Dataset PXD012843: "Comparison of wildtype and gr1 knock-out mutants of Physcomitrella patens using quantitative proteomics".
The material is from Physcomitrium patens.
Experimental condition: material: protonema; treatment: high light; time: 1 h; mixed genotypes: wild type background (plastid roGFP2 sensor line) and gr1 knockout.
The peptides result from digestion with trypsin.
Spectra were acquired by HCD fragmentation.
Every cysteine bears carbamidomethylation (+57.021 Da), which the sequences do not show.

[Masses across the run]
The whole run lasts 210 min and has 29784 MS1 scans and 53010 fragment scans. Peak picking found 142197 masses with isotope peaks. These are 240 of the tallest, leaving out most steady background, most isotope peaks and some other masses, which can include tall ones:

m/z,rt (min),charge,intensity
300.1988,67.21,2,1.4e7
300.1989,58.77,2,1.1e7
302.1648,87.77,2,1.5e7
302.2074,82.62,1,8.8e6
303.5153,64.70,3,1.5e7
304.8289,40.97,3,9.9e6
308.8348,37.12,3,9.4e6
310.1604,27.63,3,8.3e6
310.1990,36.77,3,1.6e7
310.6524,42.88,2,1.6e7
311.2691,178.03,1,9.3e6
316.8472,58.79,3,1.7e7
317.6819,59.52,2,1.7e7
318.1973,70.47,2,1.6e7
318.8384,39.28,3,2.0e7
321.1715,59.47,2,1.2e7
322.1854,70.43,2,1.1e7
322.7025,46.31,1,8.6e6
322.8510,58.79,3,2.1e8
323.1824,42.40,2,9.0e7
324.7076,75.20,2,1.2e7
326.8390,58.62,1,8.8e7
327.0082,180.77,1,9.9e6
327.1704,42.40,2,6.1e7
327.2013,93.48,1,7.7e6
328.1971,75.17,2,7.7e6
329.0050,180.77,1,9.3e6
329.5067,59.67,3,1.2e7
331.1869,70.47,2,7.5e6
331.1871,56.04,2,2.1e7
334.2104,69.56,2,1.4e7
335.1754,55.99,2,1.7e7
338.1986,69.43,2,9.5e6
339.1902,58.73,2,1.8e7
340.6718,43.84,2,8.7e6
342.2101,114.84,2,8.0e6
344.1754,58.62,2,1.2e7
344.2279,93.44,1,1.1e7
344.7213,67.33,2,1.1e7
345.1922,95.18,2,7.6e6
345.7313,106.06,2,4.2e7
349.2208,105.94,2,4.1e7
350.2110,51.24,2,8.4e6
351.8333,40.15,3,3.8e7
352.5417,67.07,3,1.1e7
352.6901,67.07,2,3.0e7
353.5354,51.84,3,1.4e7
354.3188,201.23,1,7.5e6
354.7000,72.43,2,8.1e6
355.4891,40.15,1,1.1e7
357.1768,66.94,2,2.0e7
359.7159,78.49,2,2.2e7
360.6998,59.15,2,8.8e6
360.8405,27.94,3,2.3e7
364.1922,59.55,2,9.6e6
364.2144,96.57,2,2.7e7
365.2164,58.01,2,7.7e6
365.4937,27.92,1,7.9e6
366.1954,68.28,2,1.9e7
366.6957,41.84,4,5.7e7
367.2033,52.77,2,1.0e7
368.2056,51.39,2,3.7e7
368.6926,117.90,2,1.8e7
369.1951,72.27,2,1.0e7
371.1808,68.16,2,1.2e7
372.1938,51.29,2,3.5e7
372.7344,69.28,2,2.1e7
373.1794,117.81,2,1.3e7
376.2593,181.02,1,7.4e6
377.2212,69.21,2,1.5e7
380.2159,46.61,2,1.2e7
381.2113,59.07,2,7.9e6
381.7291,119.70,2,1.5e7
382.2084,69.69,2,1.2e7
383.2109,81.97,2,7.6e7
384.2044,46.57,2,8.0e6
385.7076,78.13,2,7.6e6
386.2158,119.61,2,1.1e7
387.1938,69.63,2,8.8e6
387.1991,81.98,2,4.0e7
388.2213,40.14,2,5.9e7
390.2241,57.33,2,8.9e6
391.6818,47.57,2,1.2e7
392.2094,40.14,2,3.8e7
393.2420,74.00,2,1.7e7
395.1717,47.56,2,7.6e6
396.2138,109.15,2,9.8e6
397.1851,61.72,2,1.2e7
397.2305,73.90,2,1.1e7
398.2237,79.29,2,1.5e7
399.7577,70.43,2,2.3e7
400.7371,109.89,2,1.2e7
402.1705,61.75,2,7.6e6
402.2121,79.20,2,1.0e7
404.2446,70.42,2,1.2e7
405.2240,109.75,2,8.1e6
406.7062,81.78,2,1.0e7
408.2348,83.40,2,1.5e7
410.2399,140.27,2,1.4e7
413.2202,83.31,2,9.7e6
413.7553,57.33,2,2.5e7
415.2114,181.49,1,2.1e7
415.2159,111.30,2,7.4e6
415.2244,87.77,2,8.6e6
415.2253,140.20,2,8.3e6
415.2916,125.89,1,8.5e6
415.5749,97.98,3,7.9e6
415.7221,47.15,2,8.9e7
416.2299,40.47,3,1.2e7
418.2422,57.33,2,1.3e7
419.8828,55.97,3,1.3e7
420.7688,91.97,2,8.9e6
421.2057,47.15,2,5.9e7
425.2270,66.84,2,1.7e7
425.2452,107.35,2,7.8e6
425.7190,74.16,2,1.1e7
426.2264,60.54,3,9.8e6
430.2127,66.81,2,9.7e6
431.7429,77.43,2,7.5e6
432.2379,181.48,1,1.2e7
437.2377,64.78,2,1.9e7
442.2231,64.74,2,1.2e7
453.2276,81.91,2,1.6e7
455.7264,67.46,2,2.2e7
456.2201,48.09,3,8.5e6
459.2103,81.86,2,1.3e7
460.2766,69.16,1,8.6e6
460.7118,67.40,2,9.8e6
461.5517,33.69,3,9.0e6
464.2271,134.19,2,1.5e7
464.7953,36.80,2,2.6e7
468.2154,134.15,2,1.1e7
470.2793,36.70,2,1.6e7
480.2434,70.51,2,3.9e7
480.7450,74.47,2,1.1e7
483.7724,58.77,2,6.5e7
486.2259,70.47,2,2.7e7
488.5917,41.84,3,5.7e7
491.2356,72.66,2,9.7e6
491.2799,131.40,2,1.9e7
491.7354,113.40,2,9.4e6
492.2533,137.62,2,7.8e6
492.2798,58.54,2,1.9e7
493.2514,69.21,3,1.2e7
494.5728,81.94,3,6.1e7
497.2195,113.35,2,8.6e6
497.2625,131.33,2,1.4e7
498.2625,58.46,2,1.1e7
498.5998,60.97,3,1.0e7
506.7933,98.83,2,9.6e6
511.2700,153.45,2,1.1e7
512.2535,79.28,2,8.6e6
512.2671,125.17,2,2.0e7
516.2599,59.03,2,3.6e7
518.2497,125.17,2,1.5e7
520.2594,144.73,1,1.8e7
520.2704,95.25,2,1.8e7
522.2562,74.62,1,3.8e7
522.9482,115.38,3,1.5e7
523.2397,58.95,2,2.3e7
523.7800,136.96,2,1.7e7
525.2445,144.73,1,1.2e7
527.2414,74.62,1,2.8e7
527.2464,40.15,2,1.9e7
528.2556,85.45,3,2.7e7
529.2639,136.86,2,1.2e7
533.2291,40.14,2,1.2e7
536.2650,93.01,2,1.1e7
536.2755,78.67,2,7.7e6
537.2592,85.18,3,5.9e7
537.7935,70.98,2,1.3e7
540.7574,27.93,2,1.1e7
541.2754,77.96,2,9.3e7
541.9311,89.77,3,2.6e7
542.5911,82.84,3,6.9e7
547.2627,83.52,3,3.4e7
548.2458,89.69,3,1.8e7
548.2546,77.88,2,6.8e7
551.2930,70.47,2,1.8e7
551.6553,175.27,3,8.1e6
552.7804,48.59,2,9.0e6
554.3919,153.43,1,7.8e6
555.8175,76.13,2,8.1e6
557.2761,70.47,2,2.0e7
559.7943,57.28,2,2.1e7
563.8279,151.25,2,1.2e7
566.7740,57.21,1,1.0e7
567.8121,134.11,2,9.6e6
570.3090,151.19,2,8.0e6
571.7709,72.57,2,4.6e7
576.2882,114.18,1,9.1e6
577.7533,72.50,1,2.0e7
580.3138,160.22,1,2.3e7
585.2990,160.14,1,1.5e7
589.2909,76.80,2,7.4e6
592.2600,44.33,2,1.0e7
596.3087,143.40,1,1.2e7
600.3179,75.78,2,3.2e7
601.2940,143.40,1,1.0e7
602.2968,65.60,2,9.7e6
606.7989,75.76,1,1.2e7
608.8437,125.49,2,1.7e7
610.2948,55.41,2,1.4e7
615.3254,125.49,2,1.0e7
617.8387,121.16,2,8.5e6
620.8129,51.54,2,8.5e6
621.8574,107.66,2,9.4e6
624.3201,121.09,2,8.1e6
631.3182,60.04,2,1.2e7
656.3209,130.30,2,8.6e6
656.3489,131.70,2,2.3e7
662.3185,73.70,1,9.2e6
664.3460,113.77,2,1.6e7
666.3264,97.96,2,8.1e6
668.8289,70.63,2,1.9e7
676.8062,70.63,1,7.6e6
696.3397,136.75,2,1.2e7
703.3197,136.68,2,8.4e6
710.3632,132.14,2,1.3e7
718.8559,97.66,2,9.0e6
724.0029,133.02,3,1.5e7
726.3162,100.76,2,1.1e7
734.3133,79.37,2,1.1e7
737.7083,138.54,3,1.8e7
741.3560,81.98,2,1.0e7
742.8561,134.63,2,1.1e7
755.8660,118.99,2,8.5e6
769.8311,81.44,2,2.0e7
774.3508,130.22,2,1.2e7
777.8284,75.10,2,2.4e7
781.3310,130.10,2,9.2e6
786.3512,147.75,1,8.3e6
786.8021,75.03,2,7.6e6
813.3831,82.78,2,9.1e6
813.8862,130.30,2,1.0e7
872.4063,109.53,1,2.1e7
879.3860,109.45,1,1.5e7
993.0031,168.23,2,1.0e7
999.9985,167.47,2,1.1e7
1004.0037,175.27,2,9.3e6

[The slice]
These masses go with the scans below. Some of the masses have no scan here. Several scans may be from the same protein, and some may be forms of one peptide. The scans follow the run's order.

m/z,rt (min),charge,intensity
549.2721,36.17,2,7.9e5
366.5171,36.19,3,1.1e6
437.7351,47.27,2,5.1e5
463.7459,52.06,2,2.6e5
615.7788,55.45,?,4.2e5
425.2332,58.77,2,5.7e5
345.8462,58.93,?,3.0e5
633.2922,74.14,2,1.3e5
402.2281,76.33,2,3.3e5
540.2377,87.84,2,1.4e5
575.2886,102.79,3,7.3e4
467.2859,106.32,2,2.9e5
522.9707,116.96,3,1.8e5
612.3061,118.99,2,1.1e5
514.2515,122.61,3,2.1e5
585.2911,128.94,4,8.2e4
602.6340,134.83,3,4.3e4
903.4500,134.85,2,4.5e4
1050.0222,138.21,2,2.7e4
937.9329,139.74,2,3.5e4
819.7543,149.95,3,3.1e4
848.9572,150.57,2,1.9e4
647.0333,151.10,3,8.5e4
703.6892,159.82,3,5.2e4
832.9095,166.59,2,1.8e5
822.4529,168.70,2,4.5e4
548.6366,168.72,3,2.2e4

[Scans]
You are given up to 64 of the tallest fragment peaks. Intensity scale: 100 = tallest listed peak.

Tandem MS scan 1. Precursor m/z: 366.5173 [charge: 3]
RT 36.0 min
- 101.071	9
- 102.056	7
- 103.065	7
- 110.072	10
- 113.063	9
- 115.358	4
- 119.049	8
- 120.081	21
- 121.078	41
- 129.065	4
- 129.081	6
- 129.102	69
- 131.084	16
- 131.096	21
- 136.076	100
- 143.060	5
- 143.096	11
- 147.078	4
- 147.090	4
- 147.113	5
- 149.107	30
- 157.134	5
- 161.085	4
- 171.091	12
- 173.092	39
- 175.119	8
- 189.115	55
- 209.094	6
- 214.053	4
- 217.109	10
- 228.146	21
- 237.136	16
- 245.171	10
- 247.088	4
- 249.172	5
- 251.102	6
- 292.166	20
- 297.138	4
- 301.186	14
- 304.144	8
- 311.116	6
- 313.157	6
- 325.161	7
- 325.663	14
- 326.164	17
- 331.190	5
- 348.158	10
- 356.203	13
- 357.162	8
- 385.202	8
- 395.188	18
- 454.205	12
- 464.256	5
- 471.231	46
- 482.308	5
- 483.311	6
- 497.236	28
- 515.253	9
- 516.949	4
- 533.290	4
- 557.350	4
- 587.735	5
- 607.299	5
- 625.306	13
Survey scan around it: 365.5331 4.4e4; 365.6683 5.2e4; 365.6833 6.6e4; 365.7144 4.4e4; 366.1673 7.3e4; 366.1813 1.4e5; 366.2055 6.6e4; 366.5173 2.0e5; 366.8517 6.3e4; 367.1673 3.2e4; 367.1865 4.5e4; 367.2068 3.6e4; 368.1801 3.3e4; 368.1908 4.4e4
Call: RAQDYYKPG
Probability correct: 99%
Interpreted peaks: y2+ +PG at 173.09; y3+ +K at 301.19; y4+ +Y at 464.26; b2+ +RA at 228.15; b3+ +Q at 356.20; b4+ +D at 471.23; b4-NH3+ at 454.21; imm(Q) at 101.07; imm(Y) at 136.08

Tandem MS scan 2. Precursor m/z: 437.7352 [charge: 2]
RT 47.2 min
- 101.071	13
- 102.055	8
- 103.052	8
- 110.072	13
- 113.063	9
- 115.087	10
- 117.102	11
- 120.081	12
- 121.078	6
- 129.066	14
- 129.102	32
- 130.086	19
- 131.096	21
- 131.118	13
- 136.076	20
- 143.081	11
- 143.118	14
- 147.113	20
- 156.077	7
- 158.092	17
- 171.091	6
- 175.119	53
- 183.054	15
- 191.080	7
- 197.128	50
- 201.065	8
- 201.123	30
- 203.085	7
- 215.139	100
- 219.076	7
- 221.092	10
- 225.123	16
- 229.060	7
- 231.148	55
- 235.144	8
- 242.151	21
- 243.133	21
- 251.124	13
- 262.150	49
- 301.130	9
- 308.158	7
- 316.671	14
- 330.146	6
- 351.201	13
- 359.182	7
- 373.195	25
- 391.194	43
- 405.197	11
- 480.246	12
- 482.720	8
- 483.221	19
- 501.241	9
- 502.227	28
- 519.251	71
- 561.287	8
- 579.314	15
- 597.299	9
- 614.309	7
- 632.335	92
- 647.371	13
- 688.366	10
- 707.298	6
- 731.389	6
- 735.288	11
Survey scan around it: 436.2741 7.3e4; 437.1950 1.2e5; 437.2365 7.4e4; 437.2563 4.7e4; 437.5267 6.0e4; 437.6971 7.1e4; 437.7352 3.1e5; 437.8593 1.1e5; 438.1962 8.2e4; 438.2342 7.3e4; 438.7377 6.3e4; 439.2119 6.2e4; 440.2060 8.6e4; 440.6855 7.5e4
Call: EILQESR
Probability correct: 85%
Interpreted peaks: y1+ +R at 175.12; y2+ +S at 262.15; y3+ +E at 391.19; y4+ +Q at 519.25; y5+ +L at 632.34; y5++ at 316.67; b2+ +EI at 243.13; y1-NH3+ at 158.09; y4-H2O+ at 501.24; y4-NH3+ at 502.23; y4-H2O++ at 251.12; y5-NH3++ at 308.16; b2-H2O+ at 225.12; a1+ at 102.06; a2+ at 215.14; internal LQ at 242.15; imm(Q) at 101.07

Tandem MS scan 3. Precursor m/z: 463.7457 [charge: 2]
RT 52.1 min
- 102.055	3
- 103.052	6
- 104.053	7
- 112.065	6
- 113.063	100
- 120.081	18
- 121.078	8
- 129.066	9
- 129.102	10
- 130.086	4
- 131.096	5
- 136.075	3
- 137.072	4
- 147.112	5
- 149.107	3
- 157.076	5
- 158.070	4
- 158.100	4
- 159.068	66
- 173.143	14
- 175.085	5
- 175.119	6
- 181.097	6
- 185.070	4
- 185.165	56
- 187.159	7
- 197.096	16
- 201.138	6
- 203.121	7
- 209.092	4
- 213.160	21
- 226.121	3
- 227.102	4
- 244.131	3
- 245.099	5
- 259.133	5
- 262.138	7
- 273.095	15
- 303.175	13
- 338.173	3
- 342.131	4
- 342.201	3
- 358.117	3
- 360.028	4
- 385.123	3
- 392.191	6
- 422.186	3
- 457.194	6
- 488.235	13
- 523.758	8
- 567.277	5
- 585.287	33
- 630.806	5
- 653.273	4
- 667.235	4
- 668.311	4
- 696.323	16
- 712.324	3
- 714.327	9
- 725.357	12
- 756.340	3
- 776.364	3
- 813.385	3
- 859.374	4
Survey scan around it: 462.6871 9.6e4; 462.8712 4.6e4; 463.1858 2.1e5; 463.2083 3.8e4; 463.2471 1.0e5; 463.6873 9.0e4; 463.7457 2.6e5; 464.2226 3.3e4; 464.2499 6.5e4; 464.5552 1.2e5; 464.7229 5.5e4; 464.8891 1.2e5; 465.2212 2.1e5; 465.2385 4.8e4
Call: LVEPPEDK
Probability correct: 99%
Interpreted peaks: y1+ +K at 147.11; y2+ +D at 262.14; y4+ +PE at 488.24; y5+ +P at 585.29; y6+ +E at 714.33; y7+ +V at 813.39; b2+ +LV at 213.16; b3+ +E at 342.20; y1-H2O+ at 129.10; y1-NH3+ at 130.09; y2-H2O+ at 244.13; y5-H2O+ at 567.28; y6-H2O+ at 696.32; a2+ at 185.17; internal PED at 342.13; imm(E) at 102.06

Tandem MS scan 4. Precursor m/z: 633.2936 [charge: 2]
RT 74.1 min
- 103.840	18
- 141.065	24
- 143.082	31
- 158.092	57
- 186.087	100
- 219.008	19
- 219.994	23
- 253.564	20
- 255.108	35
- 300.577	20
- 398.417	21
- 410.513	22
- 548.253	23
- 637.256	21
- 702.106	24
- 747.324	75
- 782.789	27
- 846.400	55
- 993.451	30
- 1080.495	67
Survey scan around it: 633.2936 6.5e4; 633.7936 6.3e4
Call: NASFVDEEAGAR
Probability correct: 90%
Interpreted peaks: y7+ at 747.32; y8+ +V at 846.40; y10+ +SF at 1080.50; b2+ +NA at 186.09; b3-H2O+ at 255.11; a2+ at 158.09

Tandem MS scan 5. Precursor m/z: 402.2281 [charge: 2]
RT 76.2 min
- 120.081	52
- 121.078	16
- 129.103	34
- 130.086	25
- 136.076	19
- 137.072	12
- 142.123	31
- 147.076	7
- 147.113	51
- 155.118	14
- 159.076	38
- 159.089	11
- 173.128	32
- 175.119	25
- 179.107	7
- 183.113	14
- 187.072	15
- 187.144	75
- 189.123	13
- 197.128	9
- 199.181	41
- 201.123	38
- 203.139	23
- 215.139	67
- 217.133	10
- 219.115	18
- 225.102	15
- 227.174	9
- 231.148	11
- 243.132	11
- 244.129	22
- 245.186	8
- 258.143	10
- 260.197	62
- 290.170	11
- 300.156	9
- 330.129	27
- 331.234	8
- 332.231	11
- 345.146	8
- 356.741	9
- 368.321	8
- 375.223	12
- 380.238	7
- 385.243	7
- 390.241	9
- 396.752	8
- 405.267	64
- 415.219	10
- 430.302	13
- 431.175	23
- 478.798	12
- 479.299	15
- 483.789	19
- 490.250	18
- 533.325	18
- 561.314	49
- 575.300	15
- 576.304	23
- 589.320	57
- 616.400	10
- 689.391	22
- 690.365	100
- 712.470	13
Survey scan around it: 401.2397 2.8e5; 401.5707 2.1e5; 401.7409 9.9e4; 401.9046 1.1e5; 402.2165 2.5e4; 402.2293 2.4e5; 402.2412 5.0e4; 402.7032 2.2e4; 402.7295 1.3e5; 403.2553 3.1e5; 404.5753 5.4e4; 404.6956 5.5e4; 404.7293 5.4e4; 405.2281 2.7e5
Call: ITVDDIK
Probability correct: 50%
Next best: LTVDDLK (50%)
The sequence fits with Ile and with Leu.
Interpreted peaks for the first candidate: y1+ +K at 147.11; y2+ +I at 260.20; y3+ +D at 375.22; y4+ +D at 490.25; y5+ +V at 589.32; y6+ +T at 690.37; b2+ +IT at 215.14; y1-H2O+ at 129.10; y1-NH3+ at 130.09; b2-H2O+ at 197.13; a2+ at 187.14; internal VDD at 330.13; internal TVDD at 431.18

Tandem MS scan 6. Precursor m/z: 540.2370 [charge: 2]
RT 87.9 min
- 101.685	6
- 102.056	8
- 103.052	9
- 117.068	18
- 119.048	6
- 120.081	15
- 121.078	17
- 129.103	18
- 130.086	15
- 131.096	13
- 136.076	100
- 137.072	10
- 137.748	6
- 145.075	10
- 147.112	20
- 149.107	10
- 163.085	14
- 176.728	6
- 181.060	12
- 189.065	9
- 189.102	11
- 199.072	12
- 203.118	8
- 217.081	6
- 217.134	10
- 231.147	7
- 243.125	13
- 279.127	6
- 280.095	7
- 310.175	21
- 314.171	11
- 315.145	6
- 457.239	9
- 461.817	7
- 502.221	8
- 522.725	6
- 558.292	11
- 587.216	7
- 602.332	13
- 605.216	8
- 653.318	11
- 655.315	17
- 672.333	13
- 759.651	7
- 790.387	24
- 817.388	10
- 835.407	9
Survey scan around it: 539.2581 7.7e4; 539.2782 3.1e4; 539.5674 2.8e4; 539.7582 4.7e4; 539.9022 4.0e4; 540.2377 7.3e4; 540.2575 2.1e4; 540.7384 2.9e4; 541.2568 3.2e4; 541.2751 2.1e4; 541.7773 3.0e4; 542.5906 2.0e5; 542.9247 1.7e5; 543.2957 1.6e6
Call: EDYNTFYK
Probability correct: 99%
Interpreted peaks: y1+ +K at 147.11; y2+ +Y at 310.18; y3+ +F at 457.24; y4+ +T at 558.29; y5+ +N at 672.33; y1-H2O+ at 129.10; y1-NH3+ at 130.09; y6-H2O+ at 817.39; b5-H2O+ at 605.22; a1+ at 102.06; a2+ at 217.08; imm(F) at 120.08; imm(Y) at 136.08

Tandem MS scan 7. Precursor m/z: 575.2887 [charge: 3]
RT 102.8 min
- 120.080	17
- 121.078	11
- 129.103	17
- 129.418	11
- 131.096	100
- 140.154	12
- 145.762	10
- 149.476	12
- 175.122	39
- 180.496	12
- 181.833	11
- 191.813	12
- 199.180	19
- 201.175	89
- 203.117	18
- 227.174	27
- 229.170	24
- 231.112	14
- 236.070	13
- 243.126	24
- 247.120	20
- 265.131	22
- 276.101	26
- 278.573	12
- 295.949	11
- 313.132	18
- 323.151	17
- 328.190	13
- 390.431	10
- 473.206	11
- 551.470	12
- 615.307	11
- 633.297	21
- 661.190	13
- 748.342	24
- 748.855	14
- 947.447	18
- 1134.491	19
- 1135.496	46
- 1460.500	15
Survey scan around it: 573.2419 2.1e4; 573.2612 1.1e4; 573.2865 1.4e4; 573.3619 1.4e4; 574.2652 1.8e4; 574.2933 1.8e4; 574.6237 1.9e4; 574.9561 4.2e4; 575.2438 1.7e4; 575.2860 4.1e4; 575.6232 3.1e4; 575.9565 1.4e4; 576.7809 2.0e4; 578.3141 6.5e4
Call: unassigned

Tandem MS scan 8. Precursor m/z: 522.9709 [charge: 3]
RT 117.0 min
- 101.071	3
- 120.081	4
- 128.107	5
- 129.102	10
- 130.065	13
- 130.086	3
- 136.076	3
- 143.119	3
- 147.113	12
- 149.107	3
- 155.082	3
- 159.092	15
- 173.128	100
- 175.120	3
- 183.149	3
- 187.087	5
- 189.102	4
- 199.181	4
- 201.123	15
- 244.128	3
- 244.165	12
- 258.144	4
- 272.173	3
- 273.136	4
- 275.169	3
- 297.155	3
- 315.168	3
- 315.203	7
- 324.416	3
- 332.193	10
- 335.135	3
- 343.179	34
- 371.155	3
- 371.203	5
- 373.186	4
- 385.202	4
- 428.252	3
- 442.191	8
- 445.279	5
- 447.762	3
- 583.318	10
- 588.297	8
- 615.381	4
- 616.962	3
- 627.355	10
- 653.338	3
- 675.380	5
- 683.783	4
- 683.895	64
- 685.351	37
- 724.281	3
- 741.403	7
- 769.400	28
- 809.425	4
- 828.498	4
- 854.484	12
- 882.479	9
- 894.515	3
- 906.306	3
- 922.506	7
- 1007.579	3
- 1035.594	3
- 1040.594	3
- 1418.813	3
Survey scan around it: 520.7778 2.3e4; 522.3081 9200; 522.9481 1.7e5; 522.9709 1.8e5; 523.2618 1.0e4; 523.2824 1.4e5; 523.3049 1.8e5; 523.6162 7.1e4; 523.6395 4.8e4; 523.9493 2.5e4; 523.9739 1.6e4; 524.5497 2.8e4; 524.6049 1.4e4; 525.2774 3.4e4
Call: SILGRPDGGVGLIGQK
Probability correct: 99%
Interpreted peaks: y1+ +K at 147.11; y2+ +Q at 275.17; y3+ +G at 332.19; y4+ +I at 445.28; y6+ +GL at 615.38; y9+ +GGV at 828.50; y11+ +PD at 1040.59; y13++ +GR at 627.36; y14++ +L at 683.90; b2+ +SI at 201.12; y1-H2O+ at 129.10; y1-NH3+ at 130.09; y2-NH3+ at 258.14; y3-NH3+ at 315.17; y4-NH3+ at 428.25; y14-NH3++ at 675.38; a2+ at 173.13; imm(Q) at 101.07
Probable co-eluting peptide: TDRPLWLPGSEAPK (3+, m/z 522.95): y2+ at 244.17; y3+ at 315.20; b3+ at 373.19; b5+ at 583.32; y6+ at 588.30; y7+ at 685.35; b6+ at 769.40; b7+ at 882.48

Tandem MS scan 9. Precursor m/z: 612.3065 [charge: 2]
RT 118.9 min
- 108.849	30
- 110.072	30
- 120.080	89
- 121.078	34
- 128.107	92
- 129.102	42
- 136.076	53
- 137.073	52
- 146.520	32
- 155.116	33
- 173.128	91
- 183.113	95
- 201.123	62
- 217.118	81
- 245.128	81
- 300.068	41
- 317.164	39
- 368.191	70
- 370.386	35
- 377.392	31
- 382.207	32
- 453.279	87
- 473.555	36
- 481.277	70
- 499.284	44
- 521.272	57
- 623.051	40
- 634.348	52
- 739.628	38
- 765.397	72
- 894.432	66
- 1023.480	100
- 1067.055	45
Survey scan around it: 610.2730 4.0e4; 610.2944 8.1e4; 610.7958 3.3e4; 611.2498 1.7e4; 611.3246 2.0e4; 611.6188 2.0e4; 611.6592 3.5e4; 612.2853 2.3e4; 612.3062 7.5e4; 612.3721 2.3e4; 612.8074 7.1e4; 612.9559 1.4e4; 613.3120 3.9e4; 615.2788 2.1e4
Call: VTEEMLSGMVK
Probability correct: 99%
Interpreted peaks: y5+ at 521.27; y6+ +L at 634.35; y7+ +M at 765.40; y8+ +E at 894.43; y9+ +E at 1023.48; b2+ +VT at 201.12; y1-H2O+ at 129.10; b2-H2O+ at 183.11; a2+ at 173.13

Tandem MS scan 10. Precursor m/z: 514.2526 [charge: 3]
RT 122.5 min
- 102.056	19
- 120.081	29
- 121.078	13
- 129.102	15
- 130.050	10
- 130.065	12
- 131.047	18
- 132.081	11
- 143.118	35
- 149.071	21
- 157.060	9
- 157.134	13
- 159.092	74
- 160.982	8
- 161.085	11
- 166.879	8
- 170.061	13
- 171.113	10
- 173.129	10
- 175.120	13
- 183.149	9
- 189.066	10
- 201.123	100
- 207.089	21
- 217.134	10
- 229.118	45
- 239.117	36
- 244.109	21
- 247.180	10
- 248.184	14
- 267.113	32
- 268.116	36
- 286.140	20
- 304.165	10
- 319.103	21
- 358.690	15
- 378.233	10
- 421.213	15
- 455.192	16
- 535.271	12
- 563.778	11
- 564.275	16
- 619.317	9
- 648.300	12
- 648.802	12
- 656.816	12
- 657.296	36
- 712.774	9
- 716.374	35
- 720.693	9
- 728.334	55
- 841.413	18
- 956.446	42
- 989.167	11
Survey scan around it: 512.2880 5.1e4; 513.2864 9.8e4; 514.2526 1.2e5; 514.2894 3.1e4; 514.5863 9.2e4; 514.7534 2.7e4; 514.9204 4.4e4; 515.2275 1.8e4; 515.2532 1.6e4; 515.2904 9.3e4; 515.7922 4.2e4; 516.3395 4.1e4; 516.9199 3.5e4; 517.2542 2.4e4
Call: VEWGIDLASEHER
Probability correct: 99%
Interpreted peaks: y1+ +R at 175.12; y2+ +E at 304.17; y5+ +SEH at 657.30; y6+ +A at 728.33; y7+ +L at 841.41; y7++ at 421.21; y8+ +D at 956.45; y9++ +I at 535.27; y10++ +G at 563.78; y11++ +W at 656.82; b2+ +VE at 229.12; y11-NH3++ at 648.30; a2+ at 201.12; internal GI-CO at 143.12; internal GI at 171.11; internal WG at 244.11; internal GID at 286.14; imm(E) at 102.06; imm(W) at 159.09; y10++ iso1 at 564.28; y11-NH3++ iso1 at 648.80

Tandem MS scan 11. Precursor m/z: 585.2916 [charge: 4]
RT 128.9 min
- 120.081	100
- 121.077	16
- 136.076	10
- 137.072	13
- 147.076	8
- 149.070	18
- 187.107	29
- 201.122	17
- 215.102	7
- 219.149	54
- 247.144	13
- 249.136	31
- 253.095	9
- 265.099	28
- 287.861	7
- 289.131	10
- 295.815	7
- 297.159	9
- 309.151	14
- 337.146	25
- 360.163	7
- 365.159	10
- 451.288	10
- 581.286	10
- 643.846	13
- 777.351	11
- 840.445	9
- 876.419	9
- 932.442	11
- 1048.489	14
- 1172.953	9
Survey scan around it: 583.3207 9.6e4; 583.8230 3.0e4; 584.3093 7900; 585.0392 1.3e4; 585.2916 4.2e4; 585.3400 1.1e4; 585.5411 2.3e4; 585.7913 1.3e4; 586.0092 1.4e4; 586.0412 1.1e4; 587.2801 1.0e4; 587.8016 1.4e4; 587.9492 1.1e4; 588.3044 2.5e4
Call: FVDISKEDLELGDVDEEKEK via the M+1 peak
Probability correct: 90%
Interpreted peaks: y6+ at 777.35; y7+ +V at 876.42; y9+ +GD at 1048.49; y10++ +L at 581.29; b2+ +FV at 247.14; a2+ at 219.15; imm(F) at 120.08

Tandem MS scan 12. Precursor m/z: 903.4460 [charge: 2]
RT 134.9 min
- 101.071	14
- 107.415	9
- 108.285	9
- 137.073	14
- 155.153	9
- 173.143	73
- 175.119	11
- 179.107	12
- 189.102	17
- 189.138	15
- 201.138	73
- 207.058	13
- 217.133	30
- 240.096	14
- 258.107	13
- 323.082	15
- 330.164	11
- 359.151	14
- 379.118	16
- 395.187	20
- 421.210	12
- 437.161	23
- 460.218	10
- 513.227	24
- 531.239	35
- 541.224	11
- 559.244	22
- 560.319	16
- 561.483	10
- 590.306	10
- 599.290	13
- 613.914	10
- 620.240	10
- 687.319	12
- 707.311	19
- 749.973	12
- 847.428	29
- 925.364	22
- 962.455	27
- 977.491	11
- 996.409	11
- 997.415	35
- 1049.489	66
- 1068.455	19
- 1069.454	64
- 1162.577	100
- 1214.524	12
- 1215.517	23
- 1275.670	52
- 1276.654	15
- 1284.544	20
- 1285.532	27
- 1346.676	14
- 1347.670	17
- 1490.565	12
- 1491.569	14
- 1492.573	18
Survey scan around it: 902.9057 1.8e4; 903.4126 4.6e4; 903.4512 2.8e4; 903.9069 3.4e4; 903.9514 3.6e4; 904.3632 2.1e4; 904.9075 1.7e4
Call: TTEQAILSDTADLSGAGR
Probability correct: 90%
Interpreted peaks: y1+ +R at 175.12; y6+ at 560.32; y9+ +TAD at 847.43; y10+ +D at 962.46; y11+ +S at 1049.49; y12+ +L at 1162.58; y13+ +I at 1275.67; y14+ +A at 1346.68; b5+ at 531.24; b5-H2O+ at 513.23; imm(Q) at 101.07; y14+ iso1 at 1347.67

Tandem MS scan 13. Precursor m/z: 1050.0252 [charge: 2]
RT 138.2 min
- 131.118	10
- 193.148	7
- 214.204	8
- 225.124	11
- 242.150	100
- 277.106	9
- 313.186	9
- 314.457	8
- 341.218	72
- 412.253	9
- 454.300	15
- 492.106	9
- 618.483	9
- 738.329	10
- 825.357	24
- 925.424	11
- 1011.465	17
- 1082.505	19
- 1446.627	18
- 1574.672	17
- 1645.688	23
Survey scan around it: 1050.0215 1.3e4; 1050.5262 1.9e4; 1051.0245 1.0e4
Call: IQVIAQSNYASVSEEDFAK
Probability correct: 99%
Interpreted peaks: y6+ at 738.33; y7+ +S at 825.36; y9+ +SV at 1011.47; y10+ +A at 1082.51; y13+ +SNY at 1446.63; y14+ +Q at 1574.67; b2+ +IQ at 242.15; b3+ +V at 341.22; b4+ +I at 454.30; b2-NH3+ at 225.12; internal IAQ at 313.19; internal QVIA at 412.25

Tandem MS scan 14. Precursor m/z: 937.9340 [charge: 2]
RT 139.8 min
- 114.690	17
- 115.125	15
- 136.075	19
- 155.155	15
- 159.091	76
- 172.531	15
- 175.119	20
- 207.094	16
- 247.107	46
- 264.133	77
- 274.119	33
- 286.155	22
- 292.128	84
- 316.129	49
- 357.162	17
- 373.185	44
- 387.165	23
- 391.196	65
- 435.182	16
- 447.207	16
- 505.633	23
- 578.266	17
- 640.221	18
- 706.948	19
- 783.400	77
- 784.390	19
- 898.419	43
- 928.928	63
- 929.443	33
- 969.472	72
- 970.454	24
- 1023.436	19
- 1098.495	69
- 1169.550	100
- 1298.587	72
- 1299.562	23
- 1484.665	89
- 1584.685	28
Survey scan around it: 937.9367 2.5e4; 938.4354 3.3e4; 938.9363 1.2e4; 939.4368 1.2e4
Call: QYVWEAEADSGSYTIR
Probability correct: 99%
Interpreted peaks: y1+ +R at 175.12; y7+ at 783.40; y8+ +D at 898.42; y9+ +A at 969.47; y10+ +E at 1098.50; y11+ +A at 1169.55; y12+ +E at 1298.59; y13+ +W at 1484.67; b2+ +QY at 292.13; b3+ +V at 391.20; b2-H2O+ at 274.12; b3-H2O+ at 373.19; a2+ at 264.13; precursor-H2O++ at 928.93; internal VW at 286.16; internal WE at 316.13; internal WEA at 387.17; internal YVWE at 578.27; imm(Y) at 136.08; imm(W) at 159.09

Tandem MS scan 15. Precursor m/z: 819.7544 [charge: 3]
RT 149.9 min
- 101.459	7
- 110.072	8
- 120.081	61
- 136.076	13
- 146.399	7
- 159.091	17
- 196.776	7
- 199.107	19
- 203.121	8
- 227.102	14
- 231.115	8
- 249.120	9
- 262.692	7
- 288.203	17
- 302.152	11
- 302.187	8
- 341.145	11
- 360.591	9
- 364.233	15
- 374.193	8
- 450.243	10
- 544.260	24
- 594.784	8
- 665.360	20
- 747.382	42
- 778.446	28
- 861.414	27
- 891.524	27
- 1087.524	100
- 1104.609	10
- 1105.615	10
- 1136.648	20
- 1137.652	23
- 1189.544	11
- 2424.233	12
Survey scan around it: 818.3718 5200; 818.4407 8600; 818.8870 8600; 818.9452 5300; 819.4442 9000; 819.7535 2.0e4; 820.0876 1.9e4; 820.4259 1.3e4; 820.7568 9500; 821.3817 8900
Call: LLHETALLSSGFTPENPAEFGAR
Probability correct: 90%
Interpreted peaks: y4+ at 450.24; y7+ +PAE at 747.38; y7++ at 374.19; y8+ +N at 861.41; y10+ +PE at 1087.52; y10++ at 544.26; y11++ +T at 594.78; b3+ +LLH at 364.23; b6+ +ETA at 665.36; b7+ +L at 778.45; b8+ +L at 891.52; b11-H2O+ at 1104.61; internal TP at 199.11; internal PE at 227.10; internal PEN at 341.15; imm(H) at 110.07; imm(F) at 120.08; b11-H2O+ iso1 at 1105.62

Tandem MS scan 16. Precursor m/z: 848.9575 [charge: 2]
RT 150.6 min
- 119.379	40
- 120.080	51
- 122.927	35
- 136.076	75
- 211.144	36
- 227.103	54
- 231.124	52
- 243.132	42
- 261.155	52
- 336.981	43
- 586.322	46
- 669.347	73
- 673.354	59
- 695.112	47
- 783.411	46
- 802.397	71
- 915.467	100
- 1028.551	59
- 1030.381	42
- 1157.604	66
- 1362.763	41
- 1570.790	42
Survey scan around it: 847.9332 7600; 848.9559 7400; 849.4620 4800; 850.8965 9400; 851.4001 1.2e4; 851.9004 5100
Call: LPESLELLESPEVNK
Probability correct: 99%
Interpreted peaks: y2+ +NK at 261.16; y5+ +PEV at 586.32; y6+ +S at 673.35; y7+ +E at 802.40; y8+ +L at 915.47; y9+ +L at 1028.55; y10+ +E at 1157.60; b2+ +LP at 211.14; b6+ at 669.35; y14-H2O++ at 783.41; internal PE at 227.10; internal LE at 243.13

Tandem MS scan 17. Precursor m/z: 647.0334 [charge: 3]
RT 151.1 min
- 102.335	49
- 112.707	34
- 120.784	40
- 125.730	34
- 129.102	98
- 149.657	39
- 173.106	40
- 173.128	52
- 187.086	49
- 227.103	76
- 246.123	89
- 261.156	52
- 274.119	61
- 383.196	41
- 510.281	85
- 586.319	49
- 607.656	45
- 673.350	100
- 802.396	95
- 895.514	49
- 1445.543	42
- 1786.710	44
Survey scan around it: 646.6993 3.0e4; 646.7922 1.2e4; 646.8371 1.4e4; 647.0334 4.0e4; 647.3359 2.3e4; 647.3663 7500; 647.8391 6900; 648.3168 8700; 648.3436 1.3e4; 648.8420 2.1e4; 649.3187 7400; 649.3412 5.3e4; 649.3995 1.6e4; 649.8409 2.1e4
Call: IKLPESLELLESPEVNK via the M+1 peak
Probability correct: 90%
Interpreted peaks: y2+ +NK at 261.16; y5+ +PEV at 586.32; y6+ +S at 673.35; y7+ +E at 802.40; y1-H2O+ at 129.10

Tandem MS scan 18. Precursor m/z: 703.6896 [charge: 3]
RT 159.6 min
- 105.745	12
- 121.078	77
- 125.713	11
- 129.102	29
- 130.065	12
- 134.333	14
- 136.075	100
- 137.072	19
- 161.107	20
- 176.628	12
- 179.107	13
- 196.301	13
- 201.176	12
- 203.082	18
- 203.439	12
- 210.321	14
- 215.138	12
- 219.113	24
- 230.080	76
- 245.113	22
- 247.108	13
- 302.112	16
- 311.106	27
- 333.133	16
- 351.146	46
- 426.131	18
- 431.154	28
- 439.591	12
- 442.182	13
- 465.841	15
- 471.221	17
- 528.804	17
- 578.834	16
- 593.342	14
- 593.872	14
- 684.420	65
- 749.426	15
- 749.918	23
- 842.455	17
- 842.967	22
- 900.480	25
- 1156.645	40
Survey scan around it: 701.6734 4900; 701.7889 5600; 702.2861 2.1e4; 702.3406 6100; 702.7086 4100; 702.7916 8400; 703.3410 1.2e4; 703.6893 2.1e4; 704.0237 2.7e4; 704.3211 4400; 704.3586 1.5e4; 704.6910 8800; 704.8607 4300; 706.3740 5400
Call: YM(ox)DWELVNETKPIWLR
Probability correct: 90%
Interpreted peaks: y5+ at 684.42; y9+ at 1156.65; y9++ at 578.83; y12++ +ELV at 749.43; y13++ +W at 842.46; b2+ +YM(ox) at 311.11; b3+ +D at 426.13; b2-CH4SO+ at 247.11; internal DWE at 431.15; imm(Y) at 136.08

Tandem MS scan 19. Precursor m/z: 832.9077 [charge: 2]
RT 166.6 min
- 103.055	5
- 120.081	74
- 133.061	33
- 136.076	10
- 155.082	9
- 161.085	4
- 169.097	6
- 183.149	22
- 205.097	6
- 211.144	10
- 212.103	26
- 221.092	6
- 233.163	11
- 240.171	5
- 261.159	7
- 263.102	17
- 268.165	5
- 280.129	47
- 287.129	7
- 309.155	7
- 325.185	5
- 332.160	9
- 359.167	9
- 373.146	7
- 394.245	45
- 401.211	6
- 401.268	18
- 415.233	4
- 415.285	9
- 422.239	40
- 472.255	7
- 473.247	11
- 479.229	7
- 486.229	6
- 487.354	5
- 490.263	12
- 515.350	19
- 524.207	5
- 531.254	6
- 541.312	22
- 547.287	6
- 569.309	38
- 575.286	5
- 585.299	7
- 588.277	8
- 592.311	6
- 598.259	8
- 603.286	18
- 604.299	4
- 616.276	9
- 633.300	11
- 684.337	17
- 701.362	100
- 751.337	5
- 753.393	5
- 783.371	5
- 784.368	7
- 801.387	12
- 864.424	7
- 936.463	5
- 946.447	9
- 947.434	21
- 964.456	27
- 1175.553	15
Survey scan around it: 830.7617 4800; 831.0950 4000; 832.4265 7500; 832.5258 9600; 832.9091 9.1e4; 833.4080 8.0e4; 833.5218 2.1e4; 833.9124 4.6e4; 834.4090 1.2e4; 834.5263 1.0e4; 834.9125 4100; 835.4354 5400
Call: FLGGSGNPAYPGGPIFN
Probability correct: 99%
Interpreted peaks: y1+ +N at 133.06; y2+ +F at 280.13; y4+ +PI at 490.26; y5+ +G at 547.29; y7+ +PG at 701.36; y8+ +Y at 864.42; b2+ +FL at 261.16; b7+ at 633.30; b9+ +PA at 801.39; b10+ +Y at 964.46; b13+ +PGG at 1175.55; y2-NH3+ at 263.10; y4-H2O+ at 472.26; y7-NH3+ at 684.34; b7-NH3+ at 616.28; b9-H2O+ at 783.37; b9-NH3+ at 784.37; b10-H2O+ at 946.45; b10-NH3+ at 947.43; a2+ at 233.16; a10+ at 936.46; internal PG at 155.08; internal PA at 169.10; internal PI-CO at 183.15; internal PI at 211.14; internal NP at 212.10; internal GPI at 268.17; internal PGGP at 309.16; internal GGPI at 325.19; internal PAY at 332.16; internal GPIF at 415.23; internal PGGPI at 422.24; internal PGGPIF at 569.31; imm(F) at 120.08; imm(Y) at 136.08

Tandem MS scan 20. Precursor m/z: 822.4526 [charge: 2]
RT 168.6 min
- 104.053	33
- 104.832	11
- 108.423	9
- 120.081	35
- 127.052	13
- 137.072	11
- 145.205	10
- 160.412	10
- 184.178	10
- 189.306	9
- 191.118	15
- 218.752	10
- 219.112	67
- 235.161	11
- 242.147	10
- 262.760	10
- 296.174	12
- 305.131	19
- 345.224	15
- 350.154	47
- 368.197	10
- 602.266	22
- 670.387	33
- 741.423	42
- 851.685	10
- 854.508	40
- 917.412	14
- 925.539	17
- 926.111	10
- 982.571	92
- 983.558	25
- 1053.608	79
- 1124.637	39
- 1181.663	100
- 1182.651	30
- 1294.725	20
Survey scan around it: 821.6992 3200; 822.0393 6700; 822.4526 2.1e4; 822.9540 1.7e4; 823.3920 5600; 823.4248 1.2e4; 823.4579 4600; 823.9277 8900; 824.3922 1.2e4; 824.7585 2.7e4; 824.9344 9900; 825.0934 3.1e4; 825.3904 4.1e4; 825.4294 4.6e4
Call: FAMLGAAGAIAPEVLGR
Probability correct: 99%
Interpreted peaks: y3+ +LGR at 345.22; y6+ +PEV at 670.39; y7+ +A at 741.42; y8+ +I at 854.51; y9+ +A at 925.54; y10+ +G at 982.57; y11+ +A at 1053.61; y12+ +A at 1124.64; y13+ +G at 1181.66; y14+ +L at 1294.73; b2+ +FA at 219.11; b3+ +M at 350.15; a2+ at 191.12; internal LGA at 242.15; imm(M) at 104.05; imm(F) at 120.08

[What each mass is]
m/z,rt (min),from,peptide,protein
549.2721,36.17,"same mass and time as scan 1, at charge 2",RAQDYYKPG,"Chlorophyll a-b binding protein, chloroplastic (A0A2K1IB10)"
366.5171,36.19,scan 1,RAQDYYKPG,"Chlorophyll a-b binding protein, chloroplastic (A0A2K1IB10)"
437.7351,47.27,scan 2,EILQESR,Histidine kinase/HSP90-like ATPase domain-containing protein (A0A2K1KLP0)
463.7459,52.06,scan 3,LVEPPEDK,asparagine--tRNA ligase (A0A2K1JPT8)
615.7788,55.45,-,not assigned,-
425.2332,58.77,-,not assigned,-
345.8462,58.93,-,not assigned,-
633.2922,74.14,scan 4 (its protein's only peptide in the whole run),NASFVDEEAGAR,Hydroxymethylglutaryl-CoA synthase (A9T7U1) (rests on one peptide)
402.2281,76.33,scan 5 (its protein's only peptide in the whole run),ITVDDIK (I or L uncertain),Uncharacterized protein (A9U200) (rests on one peptide)
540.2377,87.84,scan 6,EDYNTFYK,Histidine kinase/HSP90-like ATPase domain-containing protein (A0A2K1KLP0)
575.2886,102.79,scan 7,not assigned,-
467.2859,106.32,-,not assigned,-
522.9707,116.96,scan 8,SILGRPDGGVGLIGQK,asparagine--tRNA ligase (A0A2K1JPT8)
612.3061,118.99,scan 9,VTEEMLSGMVK,Lysine--tRNA ligase (A0A2K1KMK5)
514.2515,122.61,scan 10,VEWGIDLASEHER,asparagine--tRNA ligase (A0A2K1JPT8)
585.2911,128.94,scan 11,FVDISKEDLELGDVDEEKEK via the M+1 peak,Histidine kinase/HSP90-like ATPase domain-containing protein (A0A2K1KLP0)
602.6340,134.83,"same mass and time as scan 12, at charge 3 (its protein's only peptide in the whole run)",TTEQAILSDTADLSGAGR,PPIase cyclophilin-type domain-containing protein (A0A2K1KV90) (rests on one peptide)
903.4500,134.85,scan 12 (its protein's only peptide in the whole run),TTEQAILSDTADLSGAGR,PPIase cyclophilin-type domain-containing protein (A0A2K1KV90) (rests on one peptide)
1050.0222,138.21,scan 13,IQVIAQSNYASVSEEDFAK,Lysine--tRNA ligase (A0A2K1KMK5)
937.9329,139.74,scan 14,QYVWEAEADSGSYTIR,Histidine kinase/HSP90-like ATPase domain-containing protein (A0A2K1KLP0)
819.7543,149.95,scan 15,LLHETALLSSGFTPENPAEFGAR,Histidine kinase/HSP90-like ATPase domain-containing protein (A0A2K1KLP0)
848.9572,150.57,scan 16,LPESLELLESPEVNK,Lysine--tRNA ligase (A0A2K1KMK5)
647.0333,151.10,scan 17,IKLPESLELLESPEVNK via the M+1 peak,Lysine--tRNA ligase (A0A2K1KMK5)
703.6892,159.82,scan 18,YM(ox)DWELVNETKPIWLR,Histidine kinase/HSP90-like ATPase domain-containing protein (A0A2K1KLP0)
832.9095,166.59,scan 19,FLGGSGNPAYPGGPIFN,"Chlorophyll a-b binding protein, chloroplastic (A0A2K1IB10)"
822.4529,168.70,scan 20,FAMLGAAGAIAPEVLGR,"Chlorophyll a-b binding protein, chloroplastic (A0A2K1IB10)"
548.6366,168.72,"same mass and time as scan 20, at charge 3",FAMLGAAGAIAPEVLGR,"Chlorophyll a-b binding protein, chloroplastic (A0A2K1IB10)"

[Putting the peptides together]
- Scans 1, 19 and 20: 3 peptides of Chlorophyll a-b binding protein, chloroplastic (LOC112278439, A0A2K1IB10). These scans cover residues 156-172, 220-228 and 241-257 of its 323 residues.
- Scans 2, 6, 11, 14, 15 and 18: 6 peptides of Histidine kinase/HSP90-like ATPase domain-containing protein (LOC112281433, A0A2K1KLP0). These scans cover residues 243-258, 344-359, 367-374, 463-469, 605-624 and 727-749 of its 804 residues.
- Scans 3, 8 and 10: 3 peptides of asparagine--tRNA ligase (LOC112289564, A0A2K1JPT8). These scans cover residues 51-66, 125-132 and 448-460 of its 583 residues.
- Scans 9, 13, 16 and 17: 4 peptides of Lysine--tRNA ligase (LOC112281641, A0A2K1KMK5). These scans cover residues 151-169, 393-403 and 448-464 of its 635 residues.